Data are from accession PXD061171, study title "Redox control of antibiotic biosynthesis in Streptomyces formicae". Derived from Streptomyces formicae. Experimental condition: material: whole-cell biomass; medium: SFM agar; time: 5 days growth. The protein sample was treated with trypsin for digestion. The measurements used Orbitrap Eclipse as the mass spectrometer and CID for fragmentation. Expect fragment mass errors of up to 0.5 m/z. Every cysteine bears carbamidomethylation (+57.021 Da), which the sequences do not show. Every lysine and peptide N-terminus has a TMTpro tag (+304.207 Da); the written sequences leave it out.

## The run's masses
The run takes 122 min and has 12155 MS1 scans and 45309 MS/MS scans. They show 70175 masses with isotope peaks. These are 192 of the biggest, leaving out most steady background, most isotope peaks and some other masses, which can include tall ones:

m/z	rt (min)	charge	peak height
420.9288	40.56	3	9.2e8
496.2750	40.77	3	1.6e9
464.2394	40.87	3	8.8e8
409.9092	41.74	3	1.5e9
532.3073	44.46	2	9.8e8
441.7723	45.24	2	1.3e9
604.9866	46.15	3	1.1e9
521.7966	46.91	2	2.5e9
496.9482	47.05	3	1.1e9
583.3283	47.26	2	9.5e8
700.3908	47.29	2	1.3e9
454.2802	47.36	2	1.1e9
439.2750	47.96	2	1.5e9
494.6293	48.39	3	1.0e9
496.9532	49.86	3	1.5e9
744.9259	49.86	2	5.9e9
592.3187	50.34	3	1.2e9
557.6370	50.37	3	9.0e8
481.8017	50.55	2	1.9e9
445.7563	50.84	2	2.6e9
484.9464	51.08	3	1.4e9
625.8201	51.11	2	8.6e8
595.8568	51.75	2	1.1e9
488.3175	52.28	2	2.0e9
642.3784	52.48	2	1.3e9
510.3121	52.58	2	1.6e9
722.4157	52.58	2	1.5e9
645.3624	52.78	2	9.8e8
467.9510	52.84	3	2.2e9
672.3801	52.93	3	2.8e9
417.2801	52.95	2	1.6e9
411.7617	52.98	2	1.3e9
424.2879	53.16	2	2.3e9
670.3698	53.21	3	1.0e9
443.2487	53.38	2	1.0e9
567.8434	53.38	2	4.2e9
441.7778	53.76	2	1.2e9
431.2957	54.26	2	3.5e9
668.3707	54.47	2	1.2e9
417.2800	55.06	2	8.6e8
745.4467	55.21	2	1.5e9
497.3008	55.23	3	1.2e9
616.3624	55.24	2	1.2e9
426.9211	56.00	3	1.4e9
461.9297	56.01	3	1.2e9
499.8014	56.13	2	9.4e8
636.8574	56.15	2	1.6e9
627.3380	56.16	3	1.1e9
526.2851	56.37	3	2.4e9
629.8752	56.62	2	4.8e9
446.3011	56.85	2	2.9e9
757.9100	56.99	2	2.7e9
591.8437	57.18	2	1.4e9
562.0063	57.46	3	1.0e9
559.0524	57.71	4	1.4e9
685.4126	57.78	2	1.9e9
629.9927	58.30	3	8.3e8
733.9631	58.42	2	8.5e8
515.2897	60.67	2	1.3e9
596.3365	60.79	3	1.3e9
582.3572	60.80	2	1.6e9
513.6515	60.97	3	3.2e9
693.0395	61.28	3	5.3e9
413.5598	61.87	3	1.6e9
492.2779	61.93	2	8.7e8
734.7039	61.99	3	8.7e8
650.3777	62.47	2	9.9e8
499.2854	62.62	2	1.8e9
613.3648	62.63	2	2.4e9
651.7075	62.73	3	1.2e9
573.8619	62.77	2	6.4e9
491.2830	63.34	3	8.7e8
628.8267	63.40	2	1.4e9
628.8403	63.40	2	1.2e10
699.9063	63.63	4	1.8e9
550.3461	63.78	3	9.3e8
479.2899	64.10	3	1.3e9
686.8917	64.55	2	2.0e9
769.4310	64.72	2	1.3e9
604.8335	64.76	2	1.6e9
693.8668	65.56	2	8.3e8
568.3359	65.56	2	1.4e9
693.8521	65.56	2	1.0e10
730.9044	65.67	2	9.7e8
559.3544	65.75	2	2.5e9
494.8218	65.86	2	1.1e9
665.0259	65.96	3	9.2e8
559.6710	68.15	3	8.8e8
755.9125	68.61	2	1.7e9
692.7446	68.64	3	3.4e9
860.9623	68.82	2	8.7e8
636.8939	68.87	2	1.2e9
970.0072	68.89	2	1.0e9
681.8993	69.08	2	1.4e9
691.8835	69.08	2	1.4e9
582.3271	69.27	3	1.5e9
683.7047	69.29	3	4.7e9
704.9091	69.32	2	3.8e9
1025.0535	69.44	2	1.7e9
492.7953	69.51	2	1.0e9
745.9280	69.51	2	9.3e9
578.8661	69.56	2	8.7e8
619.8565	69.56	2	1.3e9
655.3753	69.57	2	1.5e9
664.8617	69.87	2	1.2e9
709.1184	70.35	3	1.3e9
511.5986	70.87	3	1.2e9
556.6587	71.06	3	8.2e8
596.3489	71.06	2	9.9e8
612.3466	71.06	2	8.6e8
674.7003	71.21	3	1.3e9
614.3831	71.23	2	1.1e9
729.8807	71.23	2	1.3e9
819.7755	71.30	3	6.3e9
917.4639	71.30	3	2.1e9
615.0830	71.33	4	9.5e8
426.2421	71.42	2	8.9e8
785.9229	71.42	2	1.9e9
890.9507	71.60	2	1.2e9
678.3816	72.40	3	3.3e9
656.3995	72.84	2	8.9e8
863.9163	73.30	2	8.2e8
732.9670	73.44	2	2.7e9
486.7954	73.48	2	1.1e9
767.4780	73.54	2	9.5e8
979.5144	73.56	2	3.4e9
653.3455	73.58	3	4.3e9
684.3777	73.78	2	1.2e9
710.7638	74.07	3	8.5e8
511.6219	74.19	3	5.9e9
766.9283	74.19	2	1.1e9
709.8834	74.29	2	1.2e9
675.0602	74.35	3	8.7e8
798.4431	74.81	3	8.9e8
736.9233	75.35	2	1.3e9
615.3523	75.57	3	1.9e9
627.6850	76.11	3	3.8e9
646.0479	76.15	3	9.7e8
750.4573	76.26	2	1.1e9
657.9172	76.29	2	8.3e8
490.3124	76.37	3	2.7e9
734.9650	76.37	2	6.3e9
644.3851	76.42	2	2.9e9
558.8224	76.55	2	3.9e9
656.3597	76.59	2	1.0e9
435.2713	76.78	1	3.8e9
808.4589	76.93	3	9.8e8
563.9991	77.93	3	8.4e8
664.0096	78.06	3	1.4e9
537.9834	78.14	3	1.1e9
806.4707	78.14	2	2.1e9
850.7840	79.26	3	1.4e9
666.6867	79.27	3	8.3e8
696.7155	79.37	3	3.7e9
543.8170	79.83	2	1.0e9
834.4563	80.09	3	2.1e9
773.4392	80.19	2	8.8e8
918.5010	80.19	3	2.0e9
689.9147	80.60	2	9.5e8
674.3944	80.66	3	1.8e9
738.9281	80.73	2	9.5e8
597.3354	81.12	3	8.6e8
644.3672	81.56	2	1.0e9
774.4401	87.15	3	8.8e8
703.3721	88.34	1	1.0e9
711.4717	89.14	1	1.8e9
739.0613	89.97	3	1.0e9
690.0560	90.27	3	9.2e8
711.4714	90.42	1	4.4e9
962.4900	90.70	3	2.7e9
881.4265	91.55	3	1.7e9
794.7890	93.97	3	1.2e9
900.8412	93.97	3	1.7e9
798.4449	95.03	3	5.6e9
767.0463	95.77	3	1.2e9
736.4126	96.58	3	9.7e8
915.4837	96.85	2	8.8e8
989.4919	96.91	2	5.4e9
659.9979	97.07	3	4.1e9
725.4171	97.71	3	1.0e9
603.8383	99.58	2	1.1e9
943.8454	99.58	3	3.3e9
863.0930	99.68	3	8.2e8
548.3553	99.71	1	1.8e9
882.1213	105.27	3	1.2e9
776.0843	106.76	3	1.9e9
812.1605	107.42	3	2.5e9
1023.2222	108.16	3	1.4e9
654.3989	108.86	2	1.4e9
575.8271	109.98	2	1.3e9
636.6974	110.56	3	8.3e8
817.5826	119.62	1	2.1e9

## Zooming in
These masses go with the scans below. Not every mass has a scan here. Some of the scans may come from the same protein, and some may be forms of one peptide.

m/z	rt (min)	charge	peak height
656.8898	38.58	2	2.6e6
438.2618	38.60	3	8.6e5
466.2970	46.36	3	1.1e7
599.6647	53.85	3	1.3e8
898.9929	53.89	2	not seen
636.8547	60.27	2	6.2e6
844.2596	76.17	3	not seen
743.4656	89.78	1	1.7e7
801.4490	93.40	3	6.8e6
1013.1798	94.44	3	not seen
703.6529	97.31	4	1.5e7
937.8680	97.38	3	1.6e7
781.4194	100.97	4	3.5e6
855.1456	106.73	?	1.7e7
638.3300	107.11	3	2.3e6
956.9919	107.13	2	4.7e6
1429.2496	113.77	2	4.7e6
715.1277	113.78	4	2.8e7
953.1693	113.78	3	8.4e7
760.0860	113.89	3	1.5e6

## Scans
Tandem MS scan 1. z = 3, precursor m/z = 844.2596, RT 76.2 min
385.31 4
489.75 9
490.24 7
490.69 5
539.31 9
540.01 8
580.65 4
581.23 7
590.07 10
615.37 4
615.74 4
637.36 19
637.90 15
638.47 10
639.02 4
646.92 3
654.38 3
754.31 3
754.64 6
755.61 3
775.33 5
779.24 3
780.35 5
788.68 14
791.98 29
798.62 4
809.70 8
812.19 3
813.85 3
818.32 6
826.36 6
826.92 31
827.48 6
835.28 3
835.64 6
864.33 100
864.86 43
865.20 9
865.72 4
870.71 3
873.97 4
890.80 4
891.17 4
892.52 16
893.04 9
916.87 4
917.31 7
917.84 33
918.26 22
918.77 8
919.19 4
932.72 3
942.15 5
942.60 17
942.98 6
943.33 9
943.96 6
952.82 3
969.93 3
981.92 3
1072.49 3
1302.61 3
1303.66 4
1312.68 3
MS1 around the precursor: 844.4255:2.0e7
Call: none found

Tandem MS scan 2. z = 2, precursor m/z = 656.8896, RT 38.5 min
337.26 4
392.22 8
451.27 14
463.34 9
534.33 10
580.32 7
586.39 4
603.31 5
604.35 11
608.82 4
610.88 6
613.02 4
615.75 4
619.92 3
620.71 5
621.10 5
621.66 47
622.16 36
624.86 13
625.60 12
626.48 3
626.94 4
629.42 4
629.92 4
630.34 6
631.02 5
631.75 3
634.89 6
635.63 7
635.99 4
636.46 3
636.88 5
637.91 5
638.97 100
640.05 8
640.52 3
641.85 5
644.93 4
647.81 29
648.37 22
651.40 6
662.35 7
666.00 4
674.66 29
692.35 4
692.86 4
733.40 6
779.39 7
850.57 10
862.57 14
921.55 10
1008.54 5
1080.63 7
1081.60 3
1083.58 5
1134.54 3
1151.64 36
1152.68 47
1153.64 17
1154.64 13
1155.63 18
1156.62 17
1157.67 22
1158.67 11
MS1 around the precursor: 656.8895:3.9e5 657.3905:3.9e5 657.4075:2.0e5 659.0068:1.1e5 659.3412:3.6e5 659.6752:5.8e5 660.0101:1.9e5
Call: SAAQAEK
Match confidence: confident, 99%
Protein: Aminopeptidase Y (Arg, Lys, Leu preference) (KY5_4733c, A0A291QDH2)
Ion assignments:
mz,ion
451.27,y1
580.32,y2
651.40,y3
779.39,y4
850.57,y5
921.55,y6
392.22,b1
463.34,b2
534.33,b3
662.35,b4
733.40,b5
862.57,b6
647.81,p-H2O++

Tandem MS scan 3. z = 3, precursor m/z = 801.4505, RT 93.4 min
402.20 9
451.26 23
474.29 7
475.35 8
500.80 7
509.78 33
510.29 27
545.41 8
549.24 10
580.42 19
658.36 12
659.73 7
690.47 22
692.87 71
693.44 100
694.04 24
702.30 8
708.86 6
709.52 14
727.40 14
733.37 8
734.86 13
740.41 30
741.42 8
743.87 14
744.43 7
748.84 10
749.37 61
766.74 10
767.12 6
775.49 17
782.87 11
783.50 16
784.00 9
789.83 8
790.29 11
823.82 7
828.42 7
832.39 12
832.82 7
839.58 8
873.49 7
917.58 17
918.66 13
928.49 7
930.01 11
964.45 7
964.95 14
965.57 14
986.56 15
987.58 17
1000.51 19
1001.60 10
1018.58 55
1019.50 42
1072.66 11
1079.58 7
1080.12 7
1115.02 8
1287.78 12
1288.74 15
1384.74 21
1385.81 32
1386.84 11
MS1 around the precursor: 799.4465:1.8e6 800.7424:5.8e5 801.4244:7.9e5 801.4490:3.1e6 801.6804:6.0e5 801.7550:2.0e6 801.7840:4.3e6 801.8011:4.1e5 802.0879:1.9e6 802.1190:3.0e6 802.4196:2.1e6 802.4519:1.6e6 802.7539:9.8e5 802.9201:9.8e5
Call: AVGTGINTPPGFSAAVIAEVAR
Match confidence: fairly confident, 90%
Protein: Fumarate hydratase class II (fumC, A0A291QF94)
Ion assignments:
mz,ion
474.29,y4
545.41,y5
658.36,y6
828.42,y8
986.56,y10
1287.78,y13
1384.74,y14
692.87,y14++
964.45,y20++
475.35,b2
690.47,b5
917.58,b7
1018.58,b8
509.78,b8++
708.86,b12++
930.01,b17++
1079.58,b20++
740.41,y7-NH3
1000.51,b8-H2O
775.49,a6
741.42,y7-NH3 13C
1019.50,b8 13C

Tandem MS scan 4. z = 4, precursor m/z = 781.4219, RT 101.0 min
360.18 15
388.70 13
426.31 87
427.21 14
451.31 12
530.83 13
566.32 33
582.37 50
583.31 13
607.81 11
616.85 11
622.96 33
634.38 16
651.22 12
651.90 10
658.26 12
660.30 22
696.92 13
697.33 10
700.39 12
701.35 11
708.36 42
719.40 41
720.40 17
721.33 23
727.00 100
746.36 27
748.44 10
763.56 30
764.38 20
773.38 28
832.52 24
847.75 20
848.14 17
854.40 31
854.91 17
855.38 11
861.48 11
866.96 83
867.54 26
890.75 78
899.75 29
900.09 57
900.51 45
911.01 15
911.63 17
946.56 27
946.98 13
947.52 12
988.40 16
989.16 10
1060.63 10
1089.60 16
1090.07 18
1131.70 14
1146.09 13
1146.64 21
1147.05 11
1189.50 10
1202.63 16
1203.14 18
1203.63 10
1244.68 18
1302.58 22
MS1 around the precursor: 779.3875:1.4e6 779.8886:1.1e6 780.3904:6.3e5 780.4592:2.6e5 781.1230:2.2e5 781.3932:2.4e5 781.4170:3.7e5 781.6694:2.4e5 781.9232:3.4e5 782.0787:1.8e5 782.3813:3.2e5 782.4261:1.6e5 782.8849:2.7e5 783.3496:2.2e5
Call: ERADEITLCVSELATNALLHGVPPGR
Match confidence: confident, 99%
Protein: Serine phosphatase RsbU, regulator of sigma subunit (KY5_6159, A0A291QI28)
Ion assignments:
mz,ion
426.31,y4
582.37,y6
719.40,y7
832.52,y8
566.32,y11++
651.90,y13++
708.36,y14++
388.70,b4++
696.92,b9++
746.36,b10++
854.40,b12++
911.01,b13++
946.98,b14++
1089.60,b17++
1146.09,b18++
1202.63,b19++
866.96,b21+++
900.09,b22+++
748.44,a4
427.21,y4 13C
583.31,y6 13C
720.40,y7 13C

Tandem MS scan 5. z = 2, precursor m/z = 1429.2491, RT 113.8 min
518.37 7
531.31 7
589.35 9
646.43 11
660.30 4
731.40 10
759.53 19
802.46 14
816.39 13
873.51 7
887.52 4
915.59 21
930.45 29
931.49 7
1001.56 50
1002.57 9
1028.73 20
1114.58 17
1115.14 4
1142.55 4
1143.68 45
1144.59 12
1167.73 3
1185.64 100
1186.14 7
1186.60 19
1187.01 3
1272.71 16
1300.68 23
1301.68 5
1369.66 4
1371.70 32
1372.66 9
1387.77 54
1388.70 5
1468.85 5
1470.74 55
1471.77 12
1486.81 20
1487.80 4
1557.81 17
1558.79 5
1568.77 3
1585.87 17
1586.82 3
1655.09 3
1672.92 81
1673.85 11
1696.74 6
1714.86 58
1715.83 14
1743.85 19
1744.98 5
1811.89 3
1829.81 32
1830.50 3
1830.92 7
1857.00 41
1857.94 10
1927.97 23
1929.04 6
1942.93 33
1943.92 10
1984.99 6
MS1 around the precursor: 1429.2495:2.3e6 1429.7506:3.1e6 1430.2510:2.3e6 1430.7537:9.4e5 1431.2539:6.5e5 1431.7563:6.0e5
Call: VNAGLGVLDEDVADAIAGAAAEVAEGR
Match confidence: confident, 99%
Protein: Fumarate hydratase class II (fumC, A0A291QF94)
Ion assignments:
mz,ion
531.31,y5
660.30,y6
731.40,y7
802.46,y8
873.51,y9
930.45,y10
1001.56,y11
1114.58,y12
1185.64,y13
1300.68,y14
1371.70,y15
1470.74,y16
1585.87,y17
1714.86,y18
1829.81,y19
1942.93,y20
518.37,b2
589.35,b3
646.43,b4
759.53,b5
816.39,b6
915.59,b7
1028.73,b8
1143.68,b9
1272.71,b10
1387.77,b11
1486.81,b12
1557.81,b13
1672.92,b14
1743.85,b15
1857.00,b16
1927.97,b17
1984.99,b18
1167.73,y13-H2O
1568.77,y17-NH3
1696.74,y18-H2O
1811.89,y19-H2O
1369.66,b11-H2O
1468.85,b12-H2O
887.52,a7
931.49,y10 13C
1002.57,y11 13C
1144.59,b9 13C
1301.68,y14 13C
1372.66,y15 13C
1388.70,b11 13C
1471.77,y16 13C
1487.80,b12 13C
1558.79,b13 13C
1586.82,y17 13C
1673.85,b14 13C
1715.83,y18 13C
1744.98,b15 13C
1857.94,b16 13C
1929.04,b17 13C
1943.92,y20 13C

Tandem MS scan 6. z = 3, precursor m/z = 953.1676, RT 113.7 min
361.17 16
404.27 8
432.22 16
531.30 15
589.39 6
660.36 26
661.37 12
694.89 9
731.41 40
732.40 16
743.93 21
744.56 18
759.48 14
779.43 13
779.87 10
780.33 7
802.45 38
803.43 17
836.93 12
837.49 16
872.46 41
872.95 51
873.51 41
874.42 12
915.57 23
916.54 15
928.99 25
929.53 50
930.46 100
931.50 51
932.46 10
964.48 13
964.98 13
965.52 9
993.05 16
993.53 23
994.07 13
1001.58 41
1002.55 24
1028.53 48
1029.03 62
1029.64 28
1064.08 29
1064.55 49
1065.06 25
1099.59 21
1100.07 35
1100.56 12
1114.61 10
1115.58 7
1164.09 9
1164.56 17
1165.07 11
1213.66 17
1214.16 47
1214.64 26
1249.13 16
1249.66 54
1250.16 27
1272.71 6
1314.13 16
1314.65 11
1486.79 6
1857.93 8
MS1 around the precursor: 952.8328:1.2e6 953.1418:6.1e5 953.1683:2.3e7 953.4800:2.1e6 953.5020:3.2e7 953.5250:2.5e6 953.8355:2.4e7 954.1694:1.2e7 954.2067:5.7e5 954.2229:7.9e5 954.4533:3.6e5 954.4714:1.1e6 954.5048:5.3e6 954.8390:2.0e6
The same neutral mass as scan 5, in a different charge state and at about the same time. Recurring here: that scan's y5, y6, y7, y8, y9, y10, y11 and y12.
Call: VNAGLGVLDEDVADAIAGAAAEVAEGR
Match confidence: confident, 99%
Protein: Fumarate hydratase class II (fumC, A0A291QF94)
Ion assignments:
mz,ion
361.17,y3
432.22,y4
531.30,y5
660.36,y6
731.41,y7
802.45,y8
873.51,y9
930.46,y10
1001.58,y11
1114.61,y12
404.27,b1
589.39,b3
759.48,b5
1272.71,b10
1486.79,b12
743.93,b12++
779.43,b13++
836.93,b14++
872.95,b15++
928.99,b16++
964.98,b17++
993.05,b18++
1029.03,b19++
1064.55,b20++
1100.07,b21++
1164.56,b22++
1213.66,b23++
1249.66,b24++
1314.13,b25++
915.57,b7 or y19++
661.37,y6 13C
732.40,y7 13C
803.43,y8 13C
874.42,y9 13C
931.50,y10 13C
1002.55,y11 13C
1115.58,y12 13C

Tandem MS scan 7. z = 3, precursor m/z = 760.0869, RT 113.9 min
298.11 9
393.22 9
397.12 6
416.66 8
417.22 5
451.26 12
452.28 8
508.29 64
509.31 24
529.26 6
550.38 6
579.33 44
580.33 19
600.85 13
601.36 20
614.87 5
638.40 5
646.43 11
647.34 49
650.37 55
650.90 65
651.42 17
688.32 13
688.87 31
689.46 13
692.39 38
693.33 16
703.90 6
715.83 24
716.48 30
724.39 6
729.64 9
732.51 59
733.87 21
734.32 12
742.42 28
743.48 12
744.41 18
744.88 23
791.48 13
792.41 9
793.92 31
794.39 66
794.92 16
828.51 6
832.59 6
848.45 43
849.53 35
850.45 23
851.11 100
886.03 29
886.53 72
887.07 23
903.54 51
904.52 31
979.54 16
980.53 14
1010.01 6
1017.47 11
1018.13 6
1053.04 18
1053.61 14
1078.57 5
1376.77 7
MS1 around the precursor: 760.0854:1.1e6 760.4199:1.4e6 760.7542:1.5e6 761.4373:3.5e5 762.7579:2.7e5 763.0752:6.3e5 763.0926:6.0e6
Call: ITIEAAPAEVMGVIADFAR
Match confidence: confident, 99%
Protein: Coenzyme Q-binding protein COQ10 START domain-containing protein (KY5_2114c, A0A291Q698)
Ion assignments:
mz,ion
393.22,y3
508.29,y4
579.33,y5
692.39,y6
791.48,y7
848.45,y8
979.54,y9
1078.57,y10
688.32,y13++
832.59,b5
903.54,b6
600.85,b9++
650.37,b10++
715.83,b11++
744.88,b12++
794.39,b13++
886.03,b15++
1017.47,b17++
1053.04,b18++
1053.61,b8-H2O
509.31,y4 13C
580.33,y5 13C
693.33,y6 13C
904.52,b6 13C

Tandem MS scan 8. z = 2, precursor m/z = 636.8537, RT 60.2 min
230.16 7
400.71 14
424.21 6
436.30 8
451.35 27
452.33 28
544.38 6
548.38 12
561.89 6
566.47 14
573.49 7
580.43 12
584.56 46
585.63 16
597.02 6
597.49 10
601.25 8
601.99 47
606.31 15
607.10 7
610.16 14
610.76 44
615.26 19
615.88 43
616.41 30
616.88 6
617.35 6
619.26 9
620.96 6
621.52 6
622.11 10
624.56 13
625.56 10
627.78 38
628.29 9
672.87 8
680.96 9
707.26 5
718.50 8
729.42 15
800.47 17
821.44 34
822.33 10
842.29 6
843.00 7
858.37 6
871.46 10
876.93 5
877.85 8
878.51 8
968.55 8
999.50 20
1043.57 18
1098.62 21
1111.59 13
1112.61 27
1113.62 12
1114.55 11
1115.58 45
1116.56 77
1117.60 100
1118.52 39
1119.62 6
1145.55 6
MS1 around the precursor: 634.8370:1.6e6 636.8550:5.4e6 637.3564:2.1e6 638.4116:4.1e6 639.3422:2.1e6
Call: FGGYAAQVR
Match confidence: confident, 99%
Protein: Fumarate hydratase class II (fumC, A0A291QF94)
Ion assignments:
mz,ion
544.38,y5
821.44,y8
452.33,b1
566.47,b3
729.42,b4
800.47,b5
871.46,b6
999.50,b7
1098.62,b8
548.38,b3-H2O
424.21,a1
627.78,p-H2O++
822.33,y8 13C

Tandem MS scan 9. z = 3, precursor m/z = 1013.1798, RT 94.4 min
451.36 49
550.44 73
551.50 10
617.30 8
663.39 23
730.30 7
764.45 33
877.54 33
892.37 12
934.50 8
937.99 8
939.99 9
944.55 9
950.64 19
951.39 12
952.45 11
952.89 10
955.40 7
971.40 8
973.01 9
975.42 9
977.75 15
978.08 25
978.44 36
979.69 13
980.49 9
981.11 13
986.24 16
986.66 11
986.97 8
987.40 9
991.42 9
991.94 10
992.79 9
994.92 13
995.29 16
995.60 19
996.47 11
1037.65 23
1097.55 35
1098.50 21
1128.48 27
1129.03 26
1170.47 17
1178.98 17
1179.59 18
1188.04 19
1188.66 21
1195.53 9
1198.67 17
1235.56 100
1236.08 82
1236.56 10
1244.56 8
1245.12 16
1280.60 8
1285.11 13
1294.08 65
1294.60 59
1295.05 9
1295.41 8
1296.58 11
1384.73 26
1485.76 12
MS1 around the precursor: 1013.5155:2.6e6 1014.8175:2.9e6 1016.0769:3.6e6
Call: DDQTLGYTWTGDDEVSWTLVK
Match confidence: confident, 99%
Protein: Coenzyme Q-binding protein COQ10 START domain-containing protein (KY5_2114c, A0A291Q698)
Ion assignments:
mz,ion
451.36,y1
550.44,y2
950.64,y5
1037.65,y6
663.39,b3
764.45,b4
877.54,b5
934.50,b6
1097.55,b7
1198.67,b8
1384.73,b9
1485.76,b10
951.39,b14++
1244.56,b19++
1294.08,b20++
991.94,b15-H2O++
1235.56,b19-H2O++
1285.11,b20-H2O++
1188.04,b18++ or y18++
551.50,y2 13C
1098.50,b7 13C

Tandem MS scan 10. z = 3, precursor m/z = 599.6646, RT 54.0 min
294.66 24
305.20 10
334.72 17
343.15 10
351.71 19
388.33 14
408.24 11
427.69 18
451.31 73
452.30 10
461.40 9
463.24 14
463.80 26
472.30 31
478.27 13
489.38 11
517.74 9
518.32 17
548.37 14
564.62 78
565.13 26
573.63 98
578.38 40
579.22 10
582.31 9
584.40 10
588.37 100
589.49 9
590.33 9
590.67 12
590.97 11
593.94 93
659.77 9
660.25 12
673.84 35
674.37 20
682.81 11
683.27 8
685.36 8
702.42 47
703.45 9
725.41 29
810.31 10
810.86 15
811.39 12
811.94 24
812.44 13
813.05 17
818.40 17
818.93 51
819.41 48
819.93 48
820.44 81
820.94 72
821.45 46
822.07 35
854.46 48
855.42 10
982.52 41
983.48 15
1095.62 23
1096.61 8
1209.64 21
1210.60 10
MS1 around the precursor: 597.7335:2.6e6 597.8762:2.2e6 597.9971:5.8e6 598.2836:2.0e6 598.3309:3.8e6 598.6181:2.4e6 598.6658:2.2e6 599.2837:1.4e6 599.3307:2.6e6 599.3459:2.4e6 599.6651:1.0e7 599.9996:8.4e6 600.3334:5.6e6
Call: GSEFEQINHK
Match confidence: confident, 99%
Protein: Alkyl hydroperoxide reductase C (KY5_5158c, A0A291QF84)
Ion assignments:
mz,ion
451.31,y1
588.37,y2
702.42,y3
351.71,y3++
408.24,y4++
472.30,y5++
578.38,b3
725.41,b4
854.46,b5
427.69,b5++
982.52,b6
1095.62,b7
548.37,b7++
1209.64,b8
673.84,b9++
593.94,p-H2O+++
452.30,y1 13C
579.22,b3 13C
589.49,y2 13C
703.45,y3 13C
855.42,b5 13C
983.48,b6 13C
1096.61,b7 13C
1210.60,b8 13C

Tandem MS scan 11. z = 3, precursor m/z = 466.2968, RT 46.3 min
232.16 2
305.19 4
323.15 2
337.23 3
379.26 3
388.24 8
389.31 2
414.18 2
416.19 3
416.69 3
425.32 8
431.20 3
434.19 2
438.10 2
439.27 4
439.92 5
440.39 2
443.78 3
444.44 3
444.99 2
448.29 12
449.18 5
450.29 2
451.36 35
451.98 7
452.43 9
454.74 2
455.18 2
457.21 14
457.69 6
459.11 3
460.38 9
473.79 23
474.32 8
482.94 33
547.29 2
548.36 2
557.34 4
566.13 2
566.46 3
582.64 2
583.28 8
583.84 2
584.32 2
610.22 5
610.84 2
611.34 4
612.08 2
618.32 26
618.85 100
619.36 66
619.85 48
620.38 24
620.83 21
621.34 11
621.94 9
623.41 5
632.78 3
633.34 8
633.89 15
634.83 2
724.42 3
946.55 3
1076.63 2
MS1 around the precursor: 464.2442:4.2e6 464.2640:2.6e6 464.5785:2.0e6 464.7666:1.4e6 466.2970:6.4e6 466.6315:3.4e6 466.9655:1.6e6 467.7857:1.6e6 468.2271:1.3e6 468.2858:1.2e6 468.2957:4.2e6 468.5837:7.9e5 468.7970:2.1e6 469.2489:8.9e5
Call: RIVTGDK
Match confidence: fairly confident, 90%
Protein: Guanyl-specific ribonuclease St (RNase St) (KY5_6618, A0A291QJF5)
Ion assignments:
mz,ion
451.36,y1
566.46,y2
623.41,y3
724.42,y4
388.24,b4++
946.55,b6
473.79,b6++
548.36,y2-H2O
557.34,b2-NH3

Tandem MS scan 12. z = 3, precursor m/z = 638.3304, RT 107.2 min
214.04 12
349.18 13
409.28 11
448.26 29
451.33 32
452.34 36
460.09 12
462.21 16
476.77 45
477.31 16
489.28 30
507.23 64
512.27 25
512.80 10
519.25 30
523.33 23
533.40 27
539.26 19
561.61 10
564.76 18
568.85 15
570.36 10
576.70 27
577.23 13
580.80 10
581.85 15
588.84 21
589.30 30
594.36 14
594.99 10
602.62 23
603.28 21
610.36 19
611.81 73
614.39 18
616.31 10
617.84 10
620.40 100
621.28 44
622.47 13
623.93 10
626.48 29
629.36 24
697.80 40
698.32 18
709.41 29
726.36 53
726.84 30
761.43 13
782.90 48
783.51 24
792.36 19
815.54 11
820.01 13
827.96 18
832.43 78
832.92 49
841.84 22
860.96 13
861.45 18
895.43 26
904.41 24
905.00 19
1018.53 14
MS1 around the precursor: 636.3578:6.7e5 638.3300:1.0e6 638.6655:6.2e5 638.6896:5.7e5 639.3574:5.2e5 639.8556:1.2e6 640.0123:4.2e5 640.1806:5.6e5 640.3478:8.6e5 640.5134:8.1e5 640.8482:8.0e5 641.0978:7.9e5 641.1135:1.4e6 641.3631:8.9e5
Call: FAWWGAEEIGLVGSS
Match confidence: fairly confident, 90%
Protein: Aminopeptidase Y (Arg, Lys, Leu preference) (KY5_4733c, A0A291QDH2)
Ion assignments:
mz,ion
349.18,y4
462.21,y5
519.25,y6
761.43,y8
1018.53,y11
452.34,b1
523.33,b2
709.41,b3
895.43,b4
576.70,b7++
697.80,b9++
726.36,b10++
782.90,b11++
832.43,b12++
860.96,b13++
904.41,b14++

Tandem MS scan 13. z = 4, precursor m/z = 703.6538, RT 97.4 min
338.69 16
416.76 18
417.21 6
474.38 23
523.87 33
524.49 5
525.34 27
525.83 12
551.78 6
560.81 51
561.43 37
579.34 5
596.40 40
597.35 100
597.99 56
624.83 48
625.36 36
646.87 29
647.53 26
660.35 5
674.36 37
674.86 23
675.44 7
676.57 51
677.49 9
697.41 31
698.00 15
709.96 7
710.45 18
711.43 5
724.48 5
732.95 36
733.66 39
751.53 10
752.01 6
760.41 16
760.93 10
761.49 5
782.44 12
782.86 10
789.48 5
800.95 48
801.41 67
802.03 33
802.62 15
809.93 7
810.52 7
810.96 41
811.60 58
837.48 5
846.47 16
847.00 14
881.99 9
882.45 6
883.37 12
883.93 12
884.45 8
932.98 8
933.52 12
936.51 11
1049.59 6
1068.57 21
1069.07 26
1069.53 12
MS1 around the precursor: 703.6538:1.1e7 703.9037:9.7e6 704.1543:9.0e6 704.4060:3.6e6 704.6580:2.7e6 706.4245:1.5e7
Call: YLEPEIAAGVATVFVDRPAGK
Match confidence: confident, 99%
Protein: Putative LacI-family transcriptional regulator (KY5_0890, A0A291Q317)
Ion assignments:
mz,ion
579.34,y3
676.57,y4
338.69,y4++
416.76,y5++
474.38,y6++
523.87,y7++
597.35,y8++
646.87,y9++
697.41,y10++
732.95,y11++
782.86,y12++
810.96,y13++
846.47,y14++
881.99,y15++
710.45,b3
936.51,b5
1049.59,b6
674.36,b10++
709.96,b11++
760.41,b12++
809.93,b13++
883.93,b14++
933.52,b15++
1069.07,b17++
561.43,y3-H2O
837.48,y14-H2O++
789.48,b4-H2O
751.53,b12-H2O++
800.95,b13-H2O++
677.49,y4 13C
711.43,b3 13C

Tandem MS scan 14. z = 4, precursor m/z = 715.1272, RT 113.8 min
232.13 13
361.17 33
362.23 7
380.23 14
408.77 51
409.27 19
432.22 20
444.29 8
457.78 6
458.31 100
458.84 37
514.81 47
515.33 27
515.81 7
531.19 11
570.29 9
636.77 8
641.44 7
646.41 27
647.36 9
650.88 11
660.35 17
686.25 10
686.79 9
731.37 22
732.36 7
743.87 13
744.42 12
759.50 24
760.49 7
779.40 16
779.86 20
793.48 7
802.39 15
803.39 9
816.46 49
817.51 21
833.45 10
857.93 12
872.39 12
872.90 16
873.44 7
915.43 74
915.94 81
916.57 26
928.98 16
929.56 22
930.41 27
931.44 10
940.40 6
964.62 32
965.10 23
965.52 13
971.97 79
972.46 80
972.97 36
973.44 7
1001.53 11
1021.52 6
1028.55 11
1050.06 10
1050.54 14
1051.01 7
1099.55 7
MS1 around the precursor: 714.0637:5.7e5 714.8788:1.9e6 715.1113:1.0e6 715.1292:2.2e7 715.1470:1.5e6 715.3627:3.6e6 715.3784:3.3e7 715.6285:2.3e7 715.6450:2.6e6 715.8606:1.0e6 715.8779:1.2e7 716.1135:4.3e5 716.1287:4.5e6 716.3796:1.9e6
The same neutral mass as scan 6, at another charge and at about the same time. Recurring here: scan 6's y3, y4, y5, y6, y7, y8, y10 and y11.
Call: VNAGLGVLDEDVADAIAGAAAEVAEGR
Match confidence: confident, 99%
Protein: Fumarate hydratase class II (fumC, A0A291QF94)
Ion assignments:
mz,ion
232.13,y2
361.17,y3
432.22,y4
531.19,y5
660.35,y6
731.37,y7
802.39,y8
930.41,y10
1001.53,y11
650.88,y14++
686.25,y15++
793.48,y17++
857.93,y18++
915.43,y19++
972.46,y20++
1021.52,y21++
1050.06,y22++
646.41,b4
759.50,b5
816.46,b6
408.77,b6++
458.31,b7++
514.81,b8++
779.40,b13++
872.39,b15++
928.98,b16++
964.62,b17++
1099.55,b21++
1028.55,b8 or b19++
362.23,y3 13C
647.36,b4 13C
732.36,y7 13C
760.49,b5 13C
803.39,y8 13C
817.51,b6 13C
931.44,y10 13C

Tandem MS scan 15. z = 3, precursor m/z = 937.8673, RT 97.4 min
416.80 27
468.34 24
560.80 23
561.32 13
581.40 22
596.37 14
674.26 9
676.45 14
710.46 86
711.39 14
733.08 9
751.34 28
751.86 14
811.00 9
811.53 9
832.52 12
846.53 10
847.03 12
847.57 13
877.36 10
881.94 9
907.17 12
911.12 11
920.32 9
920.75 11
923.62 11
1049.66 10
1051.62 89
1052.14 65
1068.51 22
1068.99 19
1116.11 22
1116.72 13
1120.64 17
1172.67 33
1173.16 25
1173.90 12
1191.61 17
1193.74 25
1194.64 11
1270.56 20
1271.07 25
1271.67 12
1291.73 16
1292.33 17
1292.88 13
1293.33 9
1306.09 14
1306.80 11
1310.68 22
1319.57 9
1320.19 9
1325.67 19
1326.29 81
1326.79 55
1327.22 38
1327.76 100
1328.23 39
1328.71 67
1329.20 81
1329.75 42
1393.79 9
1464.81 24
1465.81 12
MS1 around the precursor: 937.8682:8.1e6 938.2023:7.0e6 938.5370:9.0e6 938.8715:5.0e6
The same neutral mass as scan 13, in a different charge state and at about the same time. Recurring here: that scan's b3, b6, y4, y5++, y11++, y13++, y14++ and y15++.
Call: YLEPEIAAGVATVFVDRPAGK
Match confidence: confident, 99%
Protein: Putative LacI-family transcriptional regulator (KY5_0890, A0A291Q317)
Ion assignments:
mz,ion
676.45,y4
832.52,y5
416.80,y5++
1193.74,y8
1393.79,y10
1464.81,y11
733.08,y11++
811.00,y13++
846.53,y14++
881.94,y15++
1051.62,y18++
1116.11,y19++
1172.67,y20++
468.34,b1
581.40,b2
710.46,b3
1049.66,b6
1120.64,b7
1191.61,b8
1068.51,b17++
711.39,b3 13C
1194.64,y8 13C
1465.81,y11 13C

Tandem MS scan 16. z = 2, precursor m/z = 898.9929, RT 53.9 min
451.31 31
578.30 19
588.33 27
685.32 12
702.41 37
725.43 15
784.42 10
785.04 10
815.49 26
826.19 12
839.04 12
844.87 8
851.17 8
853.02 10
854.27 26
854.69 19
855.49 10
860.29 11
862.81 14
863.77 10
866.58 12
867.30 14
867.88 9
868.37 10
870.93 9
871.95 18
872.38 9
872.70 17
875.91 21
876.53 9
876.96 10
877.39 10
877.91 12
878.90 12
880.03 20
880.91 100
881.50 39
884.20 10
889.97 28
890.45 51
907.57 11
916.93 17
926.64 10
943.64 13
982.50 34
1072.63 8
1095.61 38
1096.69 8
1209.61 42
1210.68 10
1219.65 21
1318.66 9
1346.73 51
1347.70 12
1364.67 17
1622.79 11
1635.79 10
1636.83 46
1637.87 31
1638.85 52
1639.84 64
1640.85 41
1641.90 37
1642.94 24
Same neutral mass as scan 10, in a different charge state and at about the same time. Recurring here: that scan's b4, b5, b6, b7, b8, y1, y2 and y3.
Call: GSEFEQINHK
Match confidence: confident, 99%
Protein: Alkyl hydroperoxide reductase C (KY5_5158c, A0A291QF84)
Ion assignments:
mz,ion
451.31,y1
588.33,y2
702.41,y3
815.49,y4
943.64,y5
1072.63,y6
1219.65,y7
578.30,b3
725.43,b4
854.27,b5
982.50,b6
1095.61,b7
1209.61,b8
1346.73,b9
1318.66,a9
890.45,p-H2O++
1096.69,b7 13C
1210.68,b8 13C
1347.70,b9 13C

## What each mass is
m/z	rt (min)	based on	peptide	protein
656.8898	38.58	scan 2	SAAQAEK	Aminopeptidase Y (Arg, Lys, Leu preference) (A0A291QDH2)
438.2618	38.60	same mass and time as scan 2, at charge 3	SAAQAEK	Aminopeptidase Y (Arg, Lys, Leu preference) (A0A291QDH2)
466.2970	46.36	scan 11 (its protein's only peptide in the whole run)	RIVTGDK	Guanyl-specific ribonuclease St (RNase St) (A0A291QJF5) (rests on one peptide)
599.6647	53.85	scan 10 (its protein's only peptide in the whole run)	GSEFEQINHK	Alkyl hydroperoxide reductase C (A0A291QF84) (rests on one peptide)
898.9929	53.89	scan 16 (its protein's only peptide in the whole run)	GSEFEQINHK	Alkyl hydroperoxide reductase C (A0A291QF84) (rests on one peptide)
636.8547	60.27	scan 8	FGGYAAQVR	fumC
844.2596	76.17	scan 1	unknown	-
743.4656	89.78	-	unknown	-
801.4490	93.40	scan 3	AVGTGINTPPGFSAAVIAEVAR	fumC
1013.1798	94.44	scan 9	DDQTLGYTWTGDDEVSWTLVK	Coenzyme Q-binding protein COQ10 START domain-containing protein (A0A291Q698)
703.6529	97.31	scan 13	YLEPEIAAGVATVFVDRPAGK	Putative LacI-family transcriptional regulator (A0A291Q317)
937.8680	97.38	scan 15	YLEPEIAAGVATVFVDRPAGK	Putative LacI-family transcriptional regulator (A0A291Q317)
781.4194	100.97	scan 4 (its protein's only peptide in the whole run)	ERADEITLCVSELATNALLHGVPPGR	Serine phosphatase RsbU, regulator of sigma subunit (A0A291QI28) (rests on one peptide)
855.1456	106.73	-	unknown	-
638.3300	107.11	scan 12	FAWWGAEEIGLVGSS	Aminopeptidase Y (Arg, Lys, Leu preference) (A0A291QDH2)
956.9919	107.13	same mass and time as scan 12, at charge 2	FAWWGAEEIGLVGSS	Aminopeptidase Y (Arg, Lys, Leu preference) (A0A291QDH2)
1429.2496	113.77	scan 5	VNAGLGVLDEDVADAIAGAAAEVAEGR	fumC
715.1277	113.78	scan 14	VNAGLGVLDEDVADAIAGAAAEVAEGR	fumC
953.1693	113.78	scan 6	VNAGLGVLDEDVADAIAGAAAEVAEGR	fumC
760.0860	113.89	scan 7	ITIEAAPAEVMGVIADFAR	Coenzyme Q-binding protein COQ10 START domain-containing protein (A0A291Q698)

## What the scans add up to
- Scans 2 and 12: 2 peptides of Aminopeptidase Y (Arg, Lys, Leu preference) (KY5_4733c, A0A291QDH2). These scans cover residues 169-183 and 271-277 of its 321 residues.
- Scans 3, 5, 6, 8 and 14: 3 peptides of Fumarate hydratase class II (fumC, A0A291QF94). These scans cover residues 67-93, 204-212 and 234-255 of its 470 residues.
- Scans 7 and 9: 2 peptides of Coenzyme Q-binding protein COQ10 START domain-containing protein (KY5_2114c, A0A291Q698). These scans cover residues 9-27 and 63-83 of its 146 residues.